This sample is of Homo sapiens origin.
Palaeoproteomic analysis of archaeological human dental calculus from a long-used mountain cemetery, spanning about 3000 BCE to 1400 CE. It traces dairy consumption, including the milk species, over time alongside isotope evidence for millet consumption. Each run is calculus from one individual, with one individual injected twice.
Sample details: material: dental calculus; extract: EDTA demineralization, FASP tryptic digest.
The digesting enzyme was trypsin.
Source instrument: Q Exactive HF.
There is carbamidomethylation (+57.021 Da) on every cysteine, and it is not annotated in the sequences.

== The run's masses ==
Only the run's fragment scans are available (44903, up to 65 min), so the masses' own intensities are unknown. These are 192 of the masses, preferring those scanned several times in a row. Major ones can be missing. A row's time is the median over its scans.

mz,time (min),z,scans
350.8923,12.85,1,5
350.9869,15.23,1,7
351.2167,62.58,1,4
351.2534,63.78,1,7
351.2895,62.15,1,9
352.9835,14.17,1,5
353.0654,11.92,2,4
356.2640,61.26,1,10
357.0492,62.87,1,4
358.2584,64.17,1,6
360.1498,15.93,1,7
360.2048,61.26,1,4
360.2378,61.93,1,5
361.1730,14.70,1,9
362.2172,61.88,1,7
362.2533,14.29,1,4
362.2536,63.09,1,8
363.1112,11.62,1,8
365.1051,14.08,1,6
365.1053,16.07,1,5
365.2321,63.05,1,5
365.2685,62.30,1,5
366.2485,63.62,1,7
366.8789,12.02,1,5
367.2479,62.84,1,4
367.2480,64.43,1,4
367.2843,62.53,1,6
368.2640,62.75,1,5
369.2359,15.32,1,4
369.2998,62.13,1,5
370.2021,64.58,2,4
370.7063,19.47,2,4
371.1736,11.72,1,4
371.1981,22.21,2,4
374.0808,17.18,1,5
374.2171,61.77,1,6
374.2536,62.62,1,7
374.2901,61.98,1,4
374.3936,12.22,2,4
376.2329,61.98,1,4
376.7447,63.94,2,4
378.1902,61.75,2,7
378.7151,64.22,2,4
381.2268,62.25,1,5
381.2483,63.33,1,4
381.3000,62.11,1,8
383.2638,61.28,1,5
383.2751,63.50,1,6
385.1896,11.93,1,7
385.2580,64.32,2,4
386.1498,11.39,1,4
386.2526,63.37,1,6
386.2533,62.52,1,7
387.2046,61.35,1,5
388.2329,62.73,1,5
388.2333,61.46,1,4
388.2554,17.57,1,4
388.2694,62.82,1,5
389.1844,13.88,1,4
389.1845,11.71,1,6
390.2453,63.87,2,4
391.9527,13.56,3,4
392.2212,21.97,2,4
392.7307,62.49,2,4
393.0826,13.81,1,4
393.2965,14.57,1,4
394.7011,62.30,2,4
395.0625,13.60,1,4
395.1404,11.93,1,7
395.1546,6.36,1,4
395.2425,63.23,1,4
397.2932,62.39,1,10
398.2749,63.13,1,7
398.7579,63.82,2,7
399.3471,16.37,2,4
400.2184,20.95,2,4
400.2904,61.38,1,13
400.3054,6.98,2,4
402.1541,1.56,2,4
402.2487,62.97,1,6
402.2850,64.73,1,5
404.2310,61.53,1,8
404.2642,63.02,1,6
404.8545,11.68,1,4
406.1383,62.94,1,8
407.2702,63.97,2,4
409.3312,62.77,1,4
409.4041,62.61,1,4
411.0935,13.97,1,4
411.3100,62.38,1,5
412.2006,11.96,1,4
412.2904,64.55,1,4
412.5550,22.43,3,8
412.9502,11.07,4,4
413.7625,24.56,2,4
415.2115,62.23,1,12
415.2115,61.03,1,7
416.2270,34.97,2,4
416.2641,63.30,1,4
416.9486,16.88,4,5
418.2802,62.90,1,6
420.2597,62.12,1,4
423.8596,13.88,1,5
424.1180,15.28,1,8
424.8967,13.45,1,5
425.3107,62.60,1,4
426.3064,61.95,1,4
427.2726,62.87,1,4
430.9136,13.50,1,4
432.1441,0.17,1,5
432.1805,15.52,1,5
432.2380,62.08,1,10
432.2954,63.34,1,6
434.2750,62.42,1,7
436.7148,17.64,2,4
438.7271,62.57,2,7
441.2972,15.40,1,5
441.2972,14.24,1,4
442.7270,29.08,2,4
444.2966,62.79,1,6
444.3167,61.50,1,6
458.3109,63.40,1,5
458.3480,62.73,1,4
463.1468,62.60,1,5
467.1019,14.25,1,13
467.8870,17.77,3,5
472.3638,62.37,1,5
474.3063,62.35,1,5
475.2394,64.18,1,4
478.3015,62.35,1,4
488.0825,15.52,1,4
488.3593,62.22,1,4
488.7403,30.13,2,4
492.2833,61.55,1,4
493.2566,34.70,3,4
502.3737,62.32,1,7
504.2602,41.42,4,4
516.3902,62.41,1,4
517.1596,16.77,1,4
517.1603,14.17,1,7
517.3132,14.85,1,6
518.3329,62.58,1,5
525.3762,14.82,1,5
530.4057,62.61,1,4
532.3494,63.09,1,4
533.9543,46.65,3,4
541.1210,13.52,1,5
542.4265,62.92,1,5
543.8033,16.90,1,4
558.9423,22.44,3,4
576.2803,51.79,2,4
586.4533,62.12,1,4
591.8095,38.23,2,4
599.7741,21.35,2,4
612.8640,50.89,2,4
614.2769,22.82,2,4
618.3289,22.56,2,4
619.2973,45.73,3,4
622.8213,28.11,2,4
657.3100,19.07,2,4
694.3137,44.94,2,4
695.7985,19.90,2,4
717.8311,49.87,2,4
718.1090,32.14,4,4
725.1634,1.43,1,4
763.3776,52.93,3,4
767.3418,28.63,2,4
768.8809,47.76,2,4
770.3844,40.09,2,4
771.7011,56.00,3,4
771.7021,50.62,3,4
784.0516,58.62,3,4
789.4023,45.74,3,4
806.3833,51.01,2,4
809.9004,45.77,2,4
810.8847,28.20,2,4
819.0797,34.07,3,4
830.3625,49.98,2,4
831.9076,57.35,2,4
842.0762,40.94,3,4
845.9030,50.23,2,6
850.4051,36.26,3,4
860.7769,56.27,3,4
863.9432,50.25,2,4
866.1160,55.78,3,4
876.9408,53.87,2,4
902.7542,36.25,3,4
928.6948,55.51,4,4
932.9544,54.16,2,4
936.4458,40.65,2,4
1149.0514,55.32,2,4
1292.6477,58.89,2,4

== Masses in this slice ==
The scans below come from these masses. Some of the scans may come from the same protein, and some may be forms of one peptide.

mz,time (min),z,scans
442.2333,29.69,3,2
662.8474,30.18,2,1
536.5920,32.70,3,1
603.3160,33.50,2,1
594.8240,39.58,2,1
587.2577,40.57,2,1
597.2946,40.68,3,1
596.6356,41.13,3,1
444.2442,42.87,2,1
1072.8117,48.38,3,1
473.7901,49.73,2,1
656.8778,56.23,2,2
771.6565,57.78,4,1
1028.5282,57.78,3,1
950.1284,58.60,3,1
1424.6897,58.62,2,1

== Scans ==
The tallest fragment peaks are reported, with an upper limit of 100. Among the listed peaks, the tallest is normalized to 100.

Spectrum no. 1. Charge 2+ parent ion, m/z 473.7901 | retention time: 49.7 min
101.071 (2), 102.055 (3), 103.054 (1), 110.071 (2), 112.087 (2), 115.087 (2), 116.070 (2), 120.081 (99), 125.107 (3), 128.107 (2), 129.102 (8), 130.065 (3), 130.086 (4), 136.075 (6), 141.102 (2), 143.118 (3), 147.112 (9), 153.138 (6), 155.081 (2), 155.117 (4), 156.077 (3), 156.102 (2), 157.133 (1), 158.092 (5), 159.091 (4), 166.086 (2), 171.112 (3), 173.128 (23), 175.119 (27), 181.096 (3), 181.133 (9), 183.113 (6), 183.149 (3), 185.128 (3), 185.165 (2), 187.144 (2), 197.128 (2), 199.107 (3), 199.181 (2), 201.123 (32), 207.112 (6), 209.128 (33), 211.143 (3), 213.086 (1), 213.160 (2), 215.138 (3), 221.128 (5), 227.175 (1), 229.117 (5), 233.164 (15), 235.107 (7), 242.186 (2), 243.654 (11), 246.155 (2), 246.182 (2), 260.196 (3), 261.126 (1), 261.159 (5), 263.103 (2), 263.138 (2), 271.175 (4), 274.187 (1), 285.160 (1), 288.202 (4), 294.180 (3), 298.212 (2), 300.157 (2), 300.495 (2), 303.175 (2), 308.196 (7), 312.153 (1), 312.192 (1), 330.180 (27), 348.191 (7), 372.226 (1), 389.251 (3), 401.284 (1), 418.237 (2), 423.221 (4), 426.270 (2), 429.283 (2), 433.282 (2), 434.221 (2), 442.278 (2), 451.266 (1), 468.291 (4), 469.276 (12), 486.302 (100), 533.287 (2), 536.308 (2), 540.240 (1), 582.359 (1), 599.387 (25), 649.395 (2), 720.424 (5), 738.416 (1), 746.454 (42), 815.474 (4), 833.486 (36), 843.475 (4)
Explained peaks: 486.302 is y4, 120.081 is Imm-F, 746.454 is y6, 833.486 is y7, 201.123 is b2, 175.119 is y1, 330.180 is b3-18, 599.387 is y5, 173.128 is a2, 233.164 is int FL-28, 469.276 is y4-17, 243.654 is y4^2+, 235.107 is int SF, 348.191 is b3, 207.112 is int SF-28, 183.113 is b2-18, 158.092 is y1-17, 261.159 is int FL, 288.202 is y2, 468.291 is y4-18, 271.175 is y2-17, 815.474 is y7-18, 215.138 is int TL, 183.149 is int LP-28, 294.180 is int LPT-18, 199.107 is int PT, 171.112 is int PT-28, 211.143 is int LP, 389.251 is y3, 181.096 is int PT-18, 112.087 is Imm-R-17, 187.144 is int TL-28, 197.128 is int TL-18, 582.359 is y5-17, 372.226 is y3-17, 312.192 is int LPT
Likeliest peptide: LSFLPTLR (99%)

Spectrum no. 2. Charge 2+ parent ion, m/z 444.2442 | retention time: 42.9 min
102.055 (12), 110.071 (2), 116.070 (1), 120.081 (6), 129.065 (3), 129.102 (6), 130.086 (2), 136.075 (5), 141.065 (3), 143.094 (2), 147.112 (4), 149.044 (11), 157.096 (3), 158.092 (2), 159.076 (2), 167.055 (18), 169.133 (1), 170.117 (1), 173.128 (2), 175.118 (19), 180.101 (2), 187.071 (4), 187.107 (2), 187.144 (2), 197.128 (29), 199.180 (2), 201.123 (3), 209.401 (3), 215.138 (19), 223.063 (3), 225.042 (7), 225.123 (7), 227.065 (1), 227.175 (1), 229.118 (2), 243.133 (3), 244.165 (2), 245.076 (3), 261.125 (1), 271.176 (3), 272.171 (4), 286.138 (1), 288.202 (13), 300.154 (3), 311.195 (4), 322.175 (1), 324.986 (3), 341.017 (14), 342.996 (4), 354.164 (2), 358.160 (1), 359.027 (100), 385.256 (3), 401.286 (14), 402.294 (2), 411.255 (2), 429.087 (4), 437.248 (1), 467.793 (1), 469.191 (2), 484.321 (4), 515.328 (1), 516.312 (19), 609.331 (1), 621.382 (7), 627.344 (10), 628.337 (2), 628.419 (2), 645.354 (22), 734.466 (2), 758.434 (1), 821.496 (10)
Explained peaks: 645.354 is y5, 516.312 is y4, 175.118 is y1, 215.138 is a2, 401.286 is y3, 288.202 is y2, 102.055 is a1, 627.344 is y5-18, 225.123 is b2-18, 243.133 is b2, 271.176 is y2-17, 469.191 is b4-18, 158.092 is y1-17, 354.164 is b3-18, 358.160 is int LED, 758.434 is y6
Likeliest peptide: ELEDLLR (99%)

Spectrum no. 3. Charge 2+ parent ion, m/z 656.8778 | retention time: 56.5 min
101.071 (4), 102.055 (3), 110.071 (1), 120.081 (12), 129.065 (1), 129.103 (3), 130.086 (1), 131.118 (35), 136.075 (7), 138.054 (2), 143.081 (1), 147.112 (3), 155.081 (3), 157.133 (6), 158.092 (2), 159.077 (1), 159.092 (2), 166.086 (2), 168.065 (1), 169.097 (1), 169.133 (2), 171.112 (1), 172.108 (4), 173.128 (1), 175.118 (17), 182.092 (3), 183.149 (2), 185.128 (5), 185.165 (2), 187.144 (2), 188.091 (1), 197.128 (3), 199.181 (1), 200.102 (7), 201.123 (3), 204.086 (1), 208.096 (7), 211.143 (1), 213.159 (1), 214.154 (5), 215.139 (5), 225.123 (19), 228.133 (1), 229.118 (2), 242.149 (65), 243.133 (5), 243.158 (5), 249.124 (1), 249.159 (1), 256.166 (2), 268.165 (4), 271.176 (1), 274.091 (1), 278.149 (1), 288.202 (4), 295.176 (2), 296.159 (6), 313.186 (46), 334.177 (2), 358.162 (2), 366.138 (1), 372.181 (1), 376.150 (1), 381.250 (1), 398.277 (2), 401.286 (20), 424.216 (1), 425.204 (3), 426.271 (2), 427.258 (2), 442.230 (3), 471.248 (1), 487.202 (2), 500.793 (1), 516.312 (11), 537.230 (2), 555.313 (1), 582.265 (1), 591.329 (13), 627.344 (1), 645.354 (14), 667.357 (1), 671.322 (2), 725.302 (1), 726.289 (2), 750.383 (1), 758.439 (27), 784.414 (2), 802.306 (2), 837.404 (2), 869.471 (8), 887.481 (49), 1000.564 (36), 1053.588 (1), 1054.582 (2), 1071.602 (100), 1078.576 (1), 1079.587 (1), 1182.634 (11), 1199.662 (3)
Relative to scan 2, this peptide measures about 425.27 Da heavier. Recurring here: scan 2's y1, y2, y3, y4, y5 and y6.
Explained peaks: 1071.602 is y9, 242.149 is b2, 887.481 is y7, 313.186 is b3, 1000.564 is y8, 758.439 is y6, 401.286 is y3, 225.123 is b2-17, 175.118 is y1, 645.354 is y5, 591.329 is y10-18^2+, 1182.634 is y10-17, 516.312 is y4, 869.471 is y7-18, 200.102 is int QA, 296.159 is b3-17, 157.133 is int AI-28, 185.128 is int AI, 214.154 is a2, 215.139 is int IE-28, 243.133 is int IE, 172.108 is int QA-28, 288.202 is y2, 101.071 is Imm-Q, 201.123 is int DL-28, 1199.662 is y10, 102.055 is Imm-E, 442.230 is int QAIE, 398.277 is a4, 295.176 is b3-18, 426.271 is b4, 1054.582 is y9-17, 229.118 is int DL, 158.092 is y1-17, 358.162 is int LED, 487.202 is int ELED, 271.176 is y2-17, 555.313 is b5, 627.344 is y5-18, 1053.588 is y9-18
Likeliest peptide: IQAIELEDLLR (99%)

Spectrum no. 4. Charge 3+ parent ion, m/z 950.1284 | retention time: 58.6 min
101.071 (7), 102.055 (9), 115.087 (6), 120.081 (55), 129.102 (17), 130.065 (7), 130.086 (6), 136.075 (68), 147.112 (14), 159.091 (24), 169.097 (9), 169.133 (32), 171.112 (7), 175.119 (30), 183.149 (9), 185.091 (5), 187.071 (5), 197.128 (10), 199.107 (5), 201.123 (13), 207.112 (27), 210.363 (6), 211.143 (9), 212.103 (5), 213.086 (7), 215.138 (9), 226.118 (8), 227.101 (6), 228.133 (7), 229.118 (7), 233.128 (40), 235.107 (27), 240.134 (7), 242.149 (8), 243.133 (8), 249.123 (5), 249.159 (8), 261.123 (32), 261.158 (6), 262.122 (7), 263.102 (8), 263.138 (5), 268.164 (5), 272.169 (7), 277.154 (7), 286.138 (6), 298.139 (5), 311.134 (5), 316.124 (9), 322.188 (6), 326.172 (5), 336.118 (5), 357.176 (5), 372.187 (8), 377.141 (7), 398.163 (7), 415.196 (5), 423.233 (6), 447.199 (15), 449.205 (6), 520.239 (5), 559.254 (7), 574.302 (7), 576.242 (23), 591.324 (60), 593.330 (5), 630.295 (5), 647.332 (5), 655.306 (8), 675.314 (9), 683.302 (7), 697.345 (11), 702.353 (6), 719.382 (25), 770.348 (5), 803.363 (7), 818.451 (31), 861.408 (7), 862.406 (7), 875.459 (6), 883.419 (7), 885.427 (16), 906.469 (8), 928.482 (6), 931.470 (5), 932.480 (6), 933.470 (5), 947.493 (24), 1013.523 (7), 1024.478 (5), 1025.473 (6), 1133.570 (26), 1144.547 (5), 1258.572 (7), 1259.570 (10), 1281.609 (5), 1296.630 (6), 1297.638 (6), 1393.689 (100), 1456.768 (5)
Explained peaks: 1393.689 is y11, 136.075 is Imm-Y, 591.324 is y5, 120.081 is Imm-F, 233.128 is int PY-28, 261.123 is int PY, 169.133 is int PV-28, 818.451 is y7, 175.119 is y1, 235.107 is b2, 207.112 is a2, 1133.570 is y9, 719.382 is y6, 159.091 is Imm-W, 947.493 is y8, 576.242 is int PYWE, 447.199 is int PYW, 201.123 is int IS, 697.345 is y11^2+, 1259.570 is b11 isotope, 197.128 is int PV, 675.314 is int PYWEV, 169.097 is int PA, 102.055 is Imm-E, 226.118 is int QP, 655.306 is a6, 228.133 is int VQ, 883.419 is b8, 171.112 is int GI, 683.302 is b6, 229.118 is int EV, 1258.572 is b11, 574.302 is y5-17, 101.071 is Imm-Q, 702.353 is y6-17, 1297.638 is y10 isotope, 1296.630 is y10, 423.233 is y3, 449.205 is int YN(deam)GI, 286.138 is int N(deam)GI, 322.188 is y2, 261.158 is int LF, 415.196 is int WEV, 212.103 is int NP, 336.118 is int YN(deam)G, 249.123 is int TF, 357.176 is int EVQ
Likeliest peptide: AYYN(deam)GISLFNNPVPYWEVQPATFR picked at isotope +1 (55%); else AYYN(deam)GISLFNN(deam)PVPYWEVQPATFR (20%); else AYYN(deam)GISLFN(deam)NPVPYWEVQPATFR (15%)

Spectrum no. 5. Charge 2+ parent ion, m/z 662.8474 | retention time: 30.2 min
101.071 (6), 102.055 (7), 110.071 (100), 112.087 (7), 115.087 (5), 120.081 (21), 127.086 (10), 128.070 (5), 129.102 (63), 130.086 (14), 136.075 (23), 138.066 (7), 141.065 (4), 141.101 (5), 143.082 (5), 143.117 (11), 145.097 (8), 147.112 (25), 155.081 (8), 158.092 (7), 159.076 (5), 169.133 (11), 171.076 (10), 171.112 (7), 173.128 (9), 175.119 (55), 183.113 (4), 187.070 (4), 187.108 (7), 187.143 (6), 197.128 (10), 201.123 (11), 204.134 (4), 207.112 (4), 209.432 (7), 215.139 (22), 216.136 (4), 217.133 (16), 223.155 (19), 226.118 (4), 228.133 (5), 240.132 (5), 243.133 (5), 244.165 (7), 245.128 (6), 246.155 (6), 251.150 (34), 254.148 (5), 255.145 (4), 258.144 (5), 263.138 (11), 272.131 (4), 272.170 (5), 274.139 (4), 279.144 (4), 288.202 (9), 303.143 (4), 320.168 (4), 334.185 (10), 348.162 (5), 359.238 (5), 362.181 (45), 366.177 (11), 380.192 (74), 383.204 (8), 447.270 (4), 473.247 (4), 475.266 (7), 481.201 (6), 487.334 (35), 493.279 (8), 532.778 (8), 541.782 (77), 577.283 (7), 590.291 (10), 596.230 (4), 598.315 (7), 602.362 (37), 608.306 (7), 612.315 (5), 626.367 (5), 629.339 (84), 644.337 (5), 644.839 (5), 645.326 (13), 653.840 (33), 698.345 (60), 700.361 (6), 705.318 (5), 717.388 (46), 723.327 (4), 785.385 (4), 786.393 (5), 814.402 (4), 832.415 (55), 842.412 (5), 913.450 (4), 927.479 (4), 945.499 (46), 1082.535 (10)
Explained peaks: 110.071 is Imm-H, 541.782 is y9^2+, 380.192 is b3, 832.415 is y7, 175.119 is y1, 945.499 is y8, 717.388 is y6, 362.181 is b3-18, 602.362 is y5, 487.334 is y4, 251.150 is int LH, 653.840 is prec-18^2+, 215.139 is a2, 223.155 is int LH-28, 366.177 is int HLD, 590.291 is b5-18, 532.778 is y9-18^2+, 493.279 is b4, 102.055 is a1, 112.087 is Imm-R-17, 158.092 is y1-17, 608.306 is b5, 475.266 is b4-18, 246.155 is y2, 481.201 is int HLDN(deam), 700.361 is y6-17, 359.238 is y3, 705.318 is b6-18, 243.133 is b2, 814.402 is y7-18, 927.479 is y8-18, 723.327 is b6
Likeliest peptide: ELHLDN(deam)N(deam)KLAR (99%)

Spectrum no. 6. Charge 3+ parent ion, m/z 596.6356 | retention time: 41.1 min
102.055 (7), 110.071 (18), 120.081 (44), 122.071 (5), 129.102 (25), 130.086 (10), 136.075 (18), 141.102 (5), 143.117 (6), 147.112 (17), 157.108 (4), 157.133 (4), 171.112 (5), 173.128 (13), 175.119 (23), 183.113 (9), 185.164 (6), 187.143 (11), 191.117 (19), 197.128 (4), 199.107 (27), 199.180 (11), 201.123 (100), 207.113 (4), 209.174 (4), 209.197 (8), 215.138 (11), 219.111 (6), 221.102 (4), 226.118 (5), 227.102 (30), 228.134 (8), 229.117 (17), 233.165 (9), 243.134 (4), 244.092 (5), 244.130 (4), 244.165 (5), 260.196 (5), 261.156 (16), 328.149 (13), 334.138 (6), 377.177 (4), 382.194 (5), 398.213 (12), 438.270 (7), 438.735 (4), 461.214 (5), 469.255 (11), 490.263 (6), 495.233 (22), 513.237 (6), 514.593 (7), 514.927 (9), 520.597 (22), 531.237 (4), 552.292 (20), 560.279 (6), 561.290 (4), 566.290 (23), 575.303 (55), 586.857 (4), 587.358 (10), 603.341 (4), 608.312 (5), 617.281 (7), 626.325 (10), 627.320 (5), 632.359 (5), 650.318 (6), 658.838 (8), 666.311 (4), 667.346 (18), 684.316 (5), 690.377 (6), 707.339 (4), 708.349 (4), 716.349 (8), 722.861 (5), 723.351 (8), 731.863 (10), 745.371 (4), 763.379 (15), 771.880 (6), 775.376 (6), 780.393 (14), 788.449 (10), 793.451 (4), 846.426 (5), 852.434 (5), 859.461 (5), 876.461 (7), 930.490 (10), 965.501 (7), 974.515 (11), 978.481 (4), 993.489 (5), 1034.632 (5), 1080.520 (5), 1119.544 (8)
Explained peaks: 201.123 is a2, 129.102 is y1-18, 520.597 is y13^3+, 495.233 is y4-18, 667.346 is y11^2+, 110.071 is Imm-H, 147.112 is y1, 229.117 is b2, 261.156 is y2, 763.379 is y6, 780.393 is y13^2+, 328.149 is int PET, 398.213 is y3, 626.325 is y5, 130.086 is y1-17, 731.863 is y12^2+, 723.351 is y12-17^2+, 1119.544 is y9, 658.838 is y11-17^2+, 102.055 is Imm-E, 876.461 is y7, 513.237 is y4, 560.279 is y9^2+, 771.880 is y13-17^2+, 684.316 is int PETLNE, 722.861 is y12-18^2+, 608.312 is y5-18, 382.194 is y6^2+, 244.130 is y2-17, 745.371 is y6-18, 438.735 is y7^2+
Likeliest peptide: DLPETLNELHLDHNK (99%)

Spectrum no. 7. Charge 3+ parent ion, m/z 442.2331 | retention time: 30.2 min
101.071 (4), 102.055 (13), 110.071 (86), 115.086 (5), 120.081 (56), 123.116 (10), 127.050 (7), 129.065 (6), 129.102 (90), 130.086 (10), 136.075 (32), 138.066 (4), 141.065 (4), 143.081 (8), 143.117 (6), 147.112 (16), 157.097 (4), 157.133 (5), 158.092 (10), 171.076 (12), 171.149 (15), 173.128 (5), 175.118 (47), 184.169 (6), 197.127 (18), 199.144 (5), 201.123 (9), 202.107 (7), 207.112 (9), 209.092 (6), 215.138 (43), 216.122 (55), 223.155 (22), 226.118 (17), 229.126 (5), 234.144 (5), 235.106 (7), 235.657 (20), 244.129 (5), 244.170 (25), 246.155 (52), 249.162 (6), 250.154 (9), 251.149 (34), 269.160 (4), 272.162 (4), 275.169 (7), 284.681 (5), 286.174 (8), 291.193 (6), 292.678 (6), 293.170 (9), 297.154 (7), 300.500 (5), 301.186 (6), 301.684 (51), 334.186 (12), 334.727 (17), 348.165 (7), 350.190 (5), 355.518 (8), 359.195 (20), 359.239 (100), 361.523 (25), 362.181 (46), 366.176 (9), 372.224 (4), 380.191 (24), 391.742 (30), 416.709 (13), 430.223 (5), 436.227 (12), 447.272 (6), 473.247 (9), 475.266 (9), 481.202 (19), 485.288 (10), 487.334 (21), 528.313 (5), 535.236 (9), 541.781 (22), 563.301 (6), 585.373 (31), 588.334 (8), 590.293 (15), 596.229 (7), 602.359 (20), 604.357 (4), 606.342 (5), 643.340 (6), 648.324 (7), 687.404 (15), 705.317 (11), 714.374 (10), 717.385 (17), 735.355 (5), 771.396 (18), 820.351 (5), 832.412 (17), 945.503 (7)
Same neutral mass as scan 5, in a different charge state and at about the same time. Recurring here: that scan's y2, y3, y4, y5, y6, y7, y8 and y9^2+.
Explained peaks: 359.239 is y3, 110.071 is Imm-H, 246.155 is y2, 301.684 is y5^2+, 175.118 is y1, 362.181 is b3-18, 215.138 is a2, 251.149 is int LH, 361.523 is y9^3+, 244.170 is y4^2+, 380.191 is b3, 223.155 is int LH-28, 541.781 is y9^2+, 487.334 is y4, 602.359 is y5, 359.195 is y6^2+, 235.657 is y4-17^2+, 481.202 is int HLDN(deam), 832.412 is y7, 717.385 is y6, 590.293 is b5-18, 416.709 is y7^2+, 102.055 is a1, 436.227 is prec-18^3+, 705.317 is b6-18, 158.092 is y1-17, 366.176 is int HLD, 473.247 is y8^2+, 293.170 is y5-17^2+, 475.266 is b4-18, 945.503 is y8, 229.126 is y2-17, 820.351 is b7-18, 244.129 is int N(deam)K
Likeliest peptide: ELHLDN(deam)N(deam)KLAR (99%)

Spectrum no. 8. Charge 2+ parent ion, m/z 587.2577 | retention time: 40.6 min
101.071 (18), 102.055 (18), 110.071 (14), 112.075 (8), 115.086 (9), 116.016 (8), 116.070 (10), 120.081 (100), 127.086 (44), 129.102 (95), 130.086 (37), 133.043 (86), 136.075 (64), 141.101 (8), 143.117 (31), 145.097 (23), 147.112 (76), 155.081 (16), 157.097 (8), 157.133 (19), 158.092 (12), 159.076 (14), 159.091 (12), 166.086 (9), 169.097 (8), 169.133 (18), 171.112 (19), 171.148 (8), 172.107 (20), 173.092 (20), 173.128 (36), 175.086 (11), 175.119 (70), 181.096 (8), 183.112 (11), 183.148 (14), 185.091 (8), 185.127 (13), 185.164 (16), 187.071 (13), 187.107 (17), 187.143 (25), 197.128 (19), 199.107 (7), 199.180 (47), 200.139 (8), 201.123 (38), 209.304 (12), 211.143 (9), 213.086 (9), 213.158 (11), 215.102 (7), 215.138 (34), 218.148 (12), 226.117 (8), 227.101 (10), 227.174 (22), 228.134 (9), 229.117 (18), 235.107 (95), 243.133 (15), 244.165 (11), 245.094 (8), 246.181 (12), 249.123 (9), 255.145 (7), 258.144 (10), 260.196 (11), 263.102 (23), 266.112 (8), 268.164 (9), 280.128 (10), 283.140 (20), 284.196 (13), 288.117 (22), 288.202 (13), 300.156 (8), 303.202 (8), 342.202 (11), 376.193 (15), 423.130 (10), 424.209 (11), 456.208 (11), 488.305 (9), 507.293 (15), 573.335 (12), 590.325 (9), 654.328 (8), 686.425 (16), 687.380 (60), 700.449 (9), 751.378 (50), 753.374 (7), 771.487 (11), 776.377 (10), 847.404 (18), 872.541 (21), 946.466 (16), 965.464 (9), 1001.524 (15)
Explained peaks: 120.081 is Imm-F, 129.102 is y1-18, 235.107 is a2, 133.043 is Imm-C(cam), 147.112 is y1, 687.380 is y7-64, 751.378 is y7, 130.086 is y1-17, 263.102 is b2, 507.293 is y5, 376.193 is y7^2+, 246.181 is y2, 456.208 is y8^2+, 424.209 is y8-64^2+, 423.130 is b3, 590.325 is y6-64, 654.328 is y6, 245.094 is b2-18, 303.202 is y3
Likeliest peptide: DFCPM(ox)GFGVK (95%)

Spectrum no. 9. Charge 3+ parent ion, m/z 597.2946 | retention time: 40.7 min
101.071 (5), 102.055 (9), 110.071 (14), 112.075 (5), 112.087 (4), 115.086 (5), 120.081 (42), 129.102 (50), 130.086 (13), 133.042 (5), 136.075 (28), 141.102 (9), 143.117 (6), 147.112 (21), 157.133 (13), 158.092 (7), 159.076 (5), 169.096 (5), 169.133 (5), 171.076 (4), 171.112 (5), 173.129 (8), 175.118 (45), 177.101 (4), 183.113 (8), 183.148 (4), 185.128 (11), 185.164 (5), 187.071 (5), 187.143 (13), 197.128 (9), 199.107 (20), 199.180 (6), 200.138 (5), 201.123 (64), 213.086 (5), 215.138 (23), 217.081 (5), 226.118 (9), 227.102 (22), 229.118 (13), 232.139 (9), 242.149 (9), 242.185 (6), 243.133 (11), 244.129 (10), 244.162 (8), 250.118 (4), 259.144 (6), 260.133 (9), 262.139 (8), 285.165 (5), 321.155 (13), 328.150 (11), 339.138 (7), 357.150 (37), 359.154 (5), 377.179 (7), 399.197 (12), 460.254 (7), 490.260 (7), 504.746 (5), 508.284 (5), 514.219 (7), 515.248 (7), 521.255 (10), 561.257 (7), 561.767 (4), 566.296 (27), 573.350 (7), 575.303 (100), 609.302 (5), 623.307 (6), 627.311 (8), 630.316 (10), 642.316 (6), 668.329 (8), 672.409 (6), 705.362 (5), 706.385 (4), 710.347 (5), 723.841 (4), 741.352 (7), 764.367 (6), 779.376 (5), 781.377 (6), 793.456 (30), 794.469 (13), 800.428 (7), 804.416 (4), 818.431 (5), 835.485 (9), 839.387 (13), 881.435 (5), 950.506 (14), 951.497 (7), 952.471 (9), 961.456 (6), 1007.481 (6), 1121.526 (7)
Relative to scan 6, this peptide measures about 1.98 Da heavier. Recurring here: scan 6's b2 and y1. Moved by the same mass, divided by the ion's charge: scan 6's y9 to 1121.526, y11^2+ to 668.329, y13^2+ to 781.377, y13^3+ to 521.255.
Explained peaks: 201.123 is a2, 129.102 is y1-18, 147.112 is y1, 110.071 is Imm-H, 229.118 is b2, 130.086 is y1-17, 399.197 is y3, 244.129 is y2-18, 521.255 is y13^3+, 630.316 is b11-17^2+, 102.055 is Imm-E, 262.139 is y2, 627.311 is y5, 668.329 is y11^2+, 1121.526 is y9, 514.219 is y4, 781.377 is y13^2+, 764.367 is y6, 609.302 is y5-18, 723.841 is y12-18^2+
Likeliest peptide: DLPETLN(deam)ELHLDHN(deam)K (85%); else anything else (15%)

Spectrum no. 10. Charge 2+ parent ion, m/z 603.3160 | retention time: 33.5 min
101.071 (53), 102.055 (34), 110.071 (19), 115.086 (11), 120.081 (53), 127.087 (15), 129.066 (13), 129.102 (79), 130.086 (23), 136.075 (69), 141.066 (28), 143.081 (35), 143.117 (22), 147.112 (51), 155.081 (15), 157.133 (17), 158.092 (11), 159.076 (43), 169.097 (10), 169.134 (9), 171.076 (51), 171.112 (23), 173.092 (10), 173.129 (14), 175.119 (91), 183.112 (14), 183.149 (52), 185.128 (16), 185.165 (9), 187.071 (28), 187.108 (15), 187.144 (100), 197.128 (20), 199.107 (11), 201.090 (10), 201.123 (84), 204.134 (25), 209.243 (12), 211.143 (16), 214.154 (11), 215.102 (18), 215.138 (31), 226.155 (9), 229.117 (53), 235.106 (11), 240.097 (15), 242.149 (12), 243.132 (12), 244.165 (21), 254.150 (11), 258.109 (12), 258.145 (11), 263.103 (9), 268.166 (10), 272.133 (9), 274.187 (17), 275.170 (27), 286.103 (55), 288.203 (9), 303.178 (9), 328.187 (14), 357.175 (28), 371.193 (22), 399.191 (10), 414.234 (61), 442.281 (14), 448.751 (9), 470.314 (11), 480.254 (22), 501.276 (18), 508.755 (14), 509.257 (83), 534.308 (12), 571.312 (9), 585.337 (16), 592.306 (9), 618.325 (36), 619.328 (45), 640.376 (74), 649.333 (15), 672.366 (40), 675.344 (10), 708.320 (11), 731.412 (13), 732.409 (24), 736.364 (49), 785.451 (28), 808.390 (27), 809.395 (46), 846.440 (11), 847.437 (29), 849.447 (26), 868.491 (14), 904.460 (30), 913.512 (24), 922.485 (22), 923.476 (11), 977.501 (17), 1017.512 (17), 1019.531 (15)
Explained peaks: 175.119 is y1, 201.123 is a2, 229.117 is b2, 101.071 is Imm-Q, 736.364 is y6, 672.366 is y6-64, 102.055 is Imm-E, 785.451 is y7-64, 357.175 is b3, 849.447 is y7, 913.512 is y8-64, 480.254 is y8-18^2+, 274.187 is y2, 977.501 is y8, 585.337 is y5-64, 649.333 is y5, 534.308 is y4, 158.092 is y1-17, 571.312 is prec-64^2+
Likeliest peptide: VEQLSN(deam)M(ox)IVR (98%)

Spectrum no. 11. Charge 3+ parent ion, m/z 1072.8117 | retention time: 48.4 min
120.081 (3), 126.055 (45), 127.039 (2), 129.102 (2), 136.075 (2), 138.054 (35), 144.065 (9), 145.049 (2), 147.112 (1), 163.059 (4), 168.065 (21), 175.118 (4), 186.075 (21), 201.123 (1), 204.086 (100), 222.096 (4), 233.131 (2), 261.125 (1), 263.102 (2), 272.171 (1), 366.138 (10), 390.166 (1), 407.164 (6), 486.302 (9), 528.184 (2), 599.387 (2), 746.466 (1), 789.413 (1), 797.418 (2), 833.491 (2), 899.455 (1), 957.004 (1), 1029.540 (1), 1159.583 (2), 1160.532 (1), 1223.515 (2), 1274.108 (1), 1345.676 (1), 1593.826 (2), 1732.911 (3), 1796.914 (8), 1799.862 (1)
Explained peaks: 204.086 is HexNAc, 138.054 is HexNAc fragment, 186.075 is HexNAc-H2O, 168.065 is HexNAc-2H2O, 366.138 is HexHexNAc, 486.302 is y4, 144.065 is HexNAc fragment, 1796.914 is Y1, 175.118 is y1, 120.081 is Imm-F, 599.387 is y5, 528.184 is Hex2HexNAc, 833.491 is y7, 1593.826 is Y0, 233.131 is a2, 797.418 is Y0^2+, 261.125 is b2, 201.123 is int SL, 390.166 is b3, 746.466 is y6
Likeliest peptide: M(ox)IEN(HexNAc4Hex5)GSLSFLPTLR (90%)

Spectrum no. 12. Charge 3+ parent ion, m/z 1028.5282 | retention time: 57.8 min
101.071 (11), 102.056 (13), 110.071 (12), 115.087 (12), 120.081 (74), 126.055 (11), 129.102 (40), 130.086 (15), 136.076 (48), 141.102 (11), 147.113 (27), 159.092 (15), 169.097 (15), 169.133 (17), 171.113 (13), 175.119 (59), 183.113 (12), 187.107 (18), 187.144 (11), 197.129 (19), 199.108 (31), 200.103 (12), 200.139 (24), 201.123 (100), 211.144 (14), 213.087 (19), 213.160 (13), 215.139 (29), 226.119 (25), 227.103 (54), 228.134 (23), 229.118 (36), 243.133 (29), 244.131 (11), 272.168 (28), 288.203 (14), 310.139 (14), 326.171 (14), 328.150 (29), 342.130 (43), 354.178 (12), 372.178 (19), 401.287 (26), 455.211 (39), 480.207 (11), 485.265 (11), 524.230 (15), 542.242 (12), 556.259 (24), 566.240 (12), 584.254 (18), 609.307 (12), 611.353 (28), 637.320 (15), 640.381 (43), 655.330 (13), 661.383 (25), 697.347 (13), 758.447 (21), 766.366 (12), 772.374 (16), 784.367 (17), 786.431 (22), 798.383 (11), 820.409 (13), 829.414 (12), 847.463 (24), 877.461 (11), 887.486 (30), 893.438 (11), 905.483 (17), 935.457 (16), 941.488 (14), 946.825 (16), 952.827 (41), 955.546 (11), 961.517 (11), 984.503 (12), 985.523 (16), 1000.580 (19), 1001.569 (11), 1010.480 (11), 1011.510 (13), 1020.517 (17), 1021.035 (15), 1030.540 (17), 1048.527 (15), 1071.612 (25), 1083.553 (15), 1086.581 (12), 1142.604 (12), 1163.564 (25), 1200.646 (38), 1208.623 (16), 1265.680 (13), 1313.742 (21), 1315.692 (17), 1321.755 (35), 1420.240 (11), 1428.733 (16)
Relative to scan 3, the neutral mass is about 1770.82 Da heavier. Recurring here: scan 3's y1, y2, y3, y6, y7, y8 and y9.
Explained peaks: 201.123 is a2, 175.119 is y1, 455.211 is b4, 1200.646 is y10, 229.118 is b2, 887.486 is y7, 328.150 is int PET, 401.287 is y3, 1163.564 is b20^2+, 1071.612 is y9, 556.259 is b5, 847.463 is y14^2+, 758.447 is y6, 1313.742 is y11, 372.178 is int ELE, 1000.580 is y8, 1021.035 is y17-18^2+, 326.171 is b3, 310.139 is int PET-18, 288.203 is y2, 102.056 is Imm-E, 110.071 is Imm-H, 766.366 is b7-17, 1142.604 is y19-17^2+, 1086.581 is y18^2+, 961.517 is y16^2+
Likeliest peptide: DLPETLNELHLDHN(deam)KIQ(deam)AIELEDLLR (85%); else anything else (15%)

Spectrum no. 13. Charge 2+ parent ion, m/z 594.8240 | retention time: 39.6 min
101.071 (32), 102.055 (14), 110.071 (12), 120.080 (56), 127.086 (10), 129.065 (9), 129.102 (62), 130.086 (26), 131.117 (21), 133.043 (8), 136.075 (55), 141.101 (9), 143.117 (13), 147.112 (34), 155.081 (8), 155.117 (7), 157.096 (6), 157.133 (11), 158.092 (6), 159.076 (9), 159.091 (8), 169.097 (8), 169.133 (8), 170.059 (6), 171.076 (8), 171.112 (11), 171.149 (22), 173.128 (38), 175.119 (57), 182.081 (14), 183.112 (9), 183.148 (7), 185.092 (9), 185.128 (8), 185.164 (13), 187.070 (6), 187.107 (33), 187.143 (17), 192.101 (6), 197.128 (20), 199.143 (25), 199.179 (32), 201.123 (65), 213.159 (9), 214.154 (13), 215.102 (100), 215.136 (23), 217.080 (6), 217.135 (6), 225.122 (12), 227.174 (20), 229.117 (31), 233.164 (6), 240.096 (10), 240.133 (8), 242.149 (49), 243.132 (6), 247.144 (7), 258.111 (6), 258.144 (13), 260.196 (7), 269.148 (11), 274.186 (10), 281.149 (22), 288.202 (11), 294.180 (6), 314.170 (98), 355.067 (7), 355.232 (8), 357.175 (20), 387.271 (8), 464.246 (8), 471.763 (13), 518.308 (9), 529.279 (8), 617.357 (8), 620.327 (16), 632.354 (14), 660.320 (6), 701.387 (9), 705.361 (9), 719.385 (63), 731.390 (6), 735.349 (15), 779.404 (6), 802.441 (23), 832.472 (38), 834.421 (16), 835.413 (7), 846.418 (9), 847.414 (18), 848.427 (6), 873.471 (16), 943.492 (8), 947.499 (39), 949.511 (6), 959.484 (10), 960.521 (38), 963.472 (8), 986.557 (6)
Against scan 10, the neutral mass is about 16.98 Da lighter. Recurring here: scan 10's b2, b3, y1 and y2. Moved by the same mass: scan 10's y5 to 632.354, y6 to 719.385, y7 to 832.472, y8 to 960.521.
Explained peaks: 201.123 is a2, 719.385 is y6, 175.119 is y1, 960.521 is y8, 832.472 is y7, 101.071 is Imm-Q, 229.117 is b2, 357.175 is b3, 102.055 is Imm-E, 632.354 is y5, 471.763 is y8-18^2+, 274.186 is y2, 518.308 is y4, 943.492 is y8-17, 387.271 is y3, 158.092 is y1-17
Likeliest peptide: VEQLSNMIVR (99%)

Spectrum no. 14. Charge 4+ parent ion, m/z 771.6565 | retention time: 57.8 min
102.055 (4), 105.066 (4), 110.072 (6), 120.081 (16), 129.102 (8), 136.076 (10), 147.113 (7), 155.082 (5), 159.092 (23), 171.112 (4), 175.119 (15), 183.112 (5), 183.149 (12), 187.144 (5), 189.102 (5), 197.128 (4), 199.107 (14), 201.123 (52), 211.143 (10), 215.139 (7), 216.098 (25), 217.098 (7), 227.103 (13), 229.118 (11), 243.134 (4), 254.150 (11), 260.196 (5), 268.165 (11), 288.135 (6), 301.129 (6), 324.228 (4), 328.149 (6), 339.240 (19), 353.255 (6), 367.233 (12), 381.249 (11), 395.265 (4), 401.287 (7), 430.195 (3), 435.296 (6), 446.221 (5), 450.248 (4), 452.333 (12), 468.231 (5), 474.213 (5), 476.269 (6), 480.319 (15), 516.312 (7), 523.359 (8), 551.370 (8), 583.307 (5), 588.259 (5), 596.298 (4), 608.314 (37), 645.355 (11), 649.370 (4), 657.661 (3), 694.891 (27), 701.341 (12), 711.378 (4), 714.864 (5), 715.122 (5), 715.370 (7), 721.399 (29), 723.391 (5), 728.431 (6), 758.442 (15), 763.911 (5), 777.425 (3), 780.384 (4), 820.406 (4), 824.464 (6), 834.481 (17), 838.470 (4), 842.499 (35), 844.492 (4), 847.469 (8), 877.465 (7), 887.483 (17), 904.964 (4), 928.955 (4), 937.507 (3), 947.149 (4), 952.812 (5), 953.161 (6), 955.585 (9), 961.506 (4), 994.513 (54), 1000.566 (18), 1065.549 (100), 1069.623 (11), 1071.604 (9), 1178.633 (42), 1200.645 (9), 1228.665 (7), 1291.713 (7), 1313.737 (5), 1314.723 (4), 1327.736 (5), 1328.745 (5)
Same neutral mass as scan 12, at another charge and at about the same time. Recurring here: that scan's y3, y6, y7, y8, y9, y10, y11 and y16^2+.
Explained peaks: 201.123 is a2, 1000.566 is y8, 887.483 is y7, 175.119 is y1, 758.442 is y6, 645.355 is y5, 229.118 is b2, 1071.604 is y9, 1200.645 is y10, 401.287 is y3, 516.312 is y4, 110.072 is Imm-H, 1313.737 is y11, 102.055 is Imm-E, 961.506 is y16^2+, 904.964 is y15^2+
Likeliest peptide: DLPETLNELHLDHN(deam)KIQ(deam)AIELEDLLR (80%); else DLPETLNELHLDHNKIQ(deam)AIELEDLLR picked at isotope +1 (10%)
The extra dalton could be deamidation or an isotope peak.

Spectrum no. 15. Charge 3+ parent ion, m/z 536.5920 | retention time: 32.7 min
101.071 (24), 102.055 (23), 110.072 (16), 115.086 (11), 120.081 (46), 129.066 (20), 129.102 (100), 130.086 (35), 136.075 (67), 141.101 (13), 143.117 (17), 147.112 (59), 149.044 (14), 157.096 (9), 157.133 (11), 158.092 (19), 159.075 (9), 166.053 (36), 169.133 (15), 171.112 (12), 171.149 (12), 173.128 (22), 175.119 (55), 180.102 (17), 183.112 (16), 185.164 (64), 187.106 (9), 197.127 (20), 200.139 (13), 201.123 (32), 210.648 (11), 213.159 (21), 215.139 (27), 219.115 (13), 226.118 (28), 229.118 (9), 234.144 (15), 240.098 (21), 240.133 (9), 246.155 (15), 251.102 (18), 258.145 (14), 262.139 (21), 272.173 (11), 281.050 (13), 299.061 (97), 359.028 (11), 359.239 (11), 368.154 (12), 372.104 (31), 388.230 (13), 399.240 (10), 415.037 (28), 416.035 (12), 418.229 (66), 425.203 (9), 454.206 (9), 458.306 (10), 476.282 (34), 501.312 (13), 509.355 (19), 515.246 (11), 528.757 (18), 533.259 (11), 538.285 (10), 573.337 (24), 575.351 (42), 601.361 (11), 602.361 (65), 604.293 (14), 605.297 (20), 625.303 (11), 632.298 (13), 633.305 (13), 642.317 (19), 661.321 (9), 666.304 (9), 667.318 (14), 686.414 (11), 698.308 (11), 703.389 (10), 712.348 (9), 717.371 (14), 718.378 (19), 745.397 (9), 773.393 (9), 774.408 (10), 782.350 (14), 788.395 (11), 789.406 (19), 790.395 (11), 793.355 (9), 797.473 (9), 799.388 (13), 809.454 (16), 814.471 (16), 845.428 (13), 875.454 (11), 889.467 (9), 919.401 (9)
Explained peaks: 129.102 is y1-18, 136.075 is Imm-Y, 185.164 is a2, 147.112 is y1, 130.086 is y1-17, 102.055 is Imm-E, 262.139 is y2, 213.159 is b2, 110.072 is Imm-H, 667.318 is y5, 782.350 is y6, 698.308 is y11^2+, 538.285 is y4, 666.304 is y11-64^2+, 425.203 is y3, 919.401 is y7
Likeliest peptide: VLM(ox)VETHN(deam)EIYDK (95%)

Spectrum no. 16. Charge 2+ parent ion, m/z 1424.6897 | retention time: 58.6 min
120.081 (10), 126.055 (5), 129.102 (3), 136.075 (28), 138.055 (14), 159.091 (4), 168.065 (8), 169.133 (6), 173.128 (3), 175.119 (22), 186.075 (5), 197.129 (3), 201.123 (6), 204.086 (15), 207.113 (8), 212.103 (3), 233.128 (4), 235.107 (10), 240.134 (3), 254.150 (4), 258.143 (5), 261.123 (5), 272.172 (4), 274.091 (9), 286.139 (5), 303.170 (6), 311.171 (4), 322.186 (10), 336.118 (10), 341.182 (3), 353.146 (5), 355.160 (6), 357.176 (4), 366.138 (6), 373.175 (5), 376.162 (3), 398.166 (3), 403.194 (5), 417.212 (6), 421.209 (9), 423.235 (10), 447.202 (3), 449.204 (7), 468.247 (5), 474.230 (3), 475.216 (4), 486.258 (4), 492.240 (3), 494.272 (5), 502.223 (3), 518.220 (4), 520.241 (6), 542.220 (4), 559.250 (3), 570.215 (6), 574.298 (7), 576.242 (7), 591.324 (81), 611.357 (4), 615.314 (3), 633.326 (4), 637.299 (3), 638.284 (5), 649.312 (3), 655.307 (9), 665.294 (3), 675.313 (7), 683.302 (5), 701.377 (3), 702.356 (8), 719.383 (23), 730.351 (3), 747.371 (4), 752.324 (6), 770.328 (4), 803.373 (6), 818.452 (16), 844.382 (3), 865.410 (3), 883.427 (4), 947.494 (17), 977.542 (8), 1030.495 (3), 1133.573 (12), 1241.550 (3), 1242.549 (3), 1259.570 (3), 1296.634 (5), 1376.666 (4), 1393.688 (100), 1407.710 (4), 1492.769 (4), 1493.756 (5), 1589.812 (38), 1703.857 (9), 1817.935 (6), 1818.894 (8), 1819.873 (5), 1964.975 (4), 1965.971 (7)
Explained peaks: 1393.688 is y11, 591.324 is y5, 1589.812 is y13, 136.075 is Imm-Y, 719.383 is y6, 175.119 is y1, 947.494 is y8, 818.452 is y7, 1133.573 is y9, 423.235 is y3, 120.081 is Imm-F, 322.186 is y2, 235.107 is b2, 336.118 is int YN(deam)G, 655.307 is a6, 1703.857 is y14, 1818.894 is y15, 207.113 is a2, 702.356 is y6-17, 449.204 is int YN(deam)GI, 576.242 is int PYWE, 1965.971 is y16, 574.298 is y5-17, 675.313 is int PYWEV, 803.373 is int PYWEVQ, 752.324 is b7-18, 570.215 is b5, 417.212 is int PATF, 169.133 is int PV-28, 201.123 is int IS, 1296.634 is y10, 683.302 is b6, 258.143 is int GIS, 286.139 is int N(deam)GI, 494.272 is y4, 373.175 is int N(deam)GIS, 261.123 is int PY, 1376.666 is y11-17, 1492.769 is y12, 770.328 is b7, 233.128 is int PY-28, 357.176 is int EVQ, 311.171 is int NPV, 883.427 is b8, 159.091 is Imm-W, 1030.495 is b9, 1259.570 is b11, 173.128 is int IS-28, 197.129 is int PV, 865.410 is b8-18, 447.202 is int PYW, 398.166 is b3, 212.103 is int NP, 1242.549 is b11-18 isotope, 1241.550 is b11-18, 701.377 is y6-18, 240.134 is int GIS-18, 665.294 is b6-18
Likeliest peptide: AYYN(deam)GISLFN(deam)NPVPYWEVQPATFR (80%); else AYYN(deam)GISLFNN(deam)PVPYWEVQPATFR (10%); else AYYN(deam)GISLFNNPVPYWEVQPATFR picked at isotope +1 (5%)

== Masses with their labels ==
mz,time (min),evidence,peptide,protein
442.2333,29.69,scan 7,ELHLDN(deam)N(deam)KLAR,BGN
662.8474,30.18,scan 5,ELHLDN(deam)N(deam)KLAR,BGN
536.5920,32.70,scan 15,VLM(ox)VETHN(deam)EIYDK,TGFB1
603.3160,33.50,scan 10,VEQLSN(deam)M(ox)IVR,TGFB1
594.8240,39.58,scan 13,VEQLSNMIVR,TGFB1
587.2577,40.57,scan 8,DFCPM(ox)GFGVK,BGN
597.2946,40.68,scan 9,DLPETLN(deam)ELHLDHN(deam)K,BGN
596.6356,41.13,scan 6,DLPETLNELHLDHNK,BGN
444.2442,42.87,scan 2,ELEDLLR,BGN (or a close relative)
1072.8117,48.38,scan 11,M(ox)IEN(HexNAc4Hex5)GSLSFLPTLR,BGN
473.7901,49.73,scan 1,LSFLPTLR,BGN
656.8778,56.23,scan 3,IQAIELEDLLR,BGN
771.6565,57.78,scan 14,DLPETLNELHLDHN(deam)KIQ(deam)AIELEDLLR (uncertain),BGN
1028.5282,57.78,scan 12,DLPETLNELHLDHN(deam)KIQ(deam)AIELEDLLR,BGN
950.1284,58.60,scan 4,AYYN(deam)GISLFNNPVPYWEVQPATFR picked at isotope +1 (modification uncertain),BGN
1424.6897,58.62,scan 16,AYYN(deam)GISLFN(deam)NPVPYWEVQPATFR (modification uncertain),BGN

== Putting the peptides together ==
- Scans 1, 2, 3, 4, 5, 6, 7, 8, 9, 11, 12, 14 and 16: 9 peptides of Biglycan (BGN, P21810). These scans cover residues 226-251, 267-291, 319-328 and 330-353 of its 368 residues. 1 of the peptides could also come from a close relative.
- Scans 10, 13 and 15: 2 peptides of Transforming growth factor beta-1 proprotein (TGFB1, P01137). These scans cover residues 111-123 and 376-385 of its 390 residues.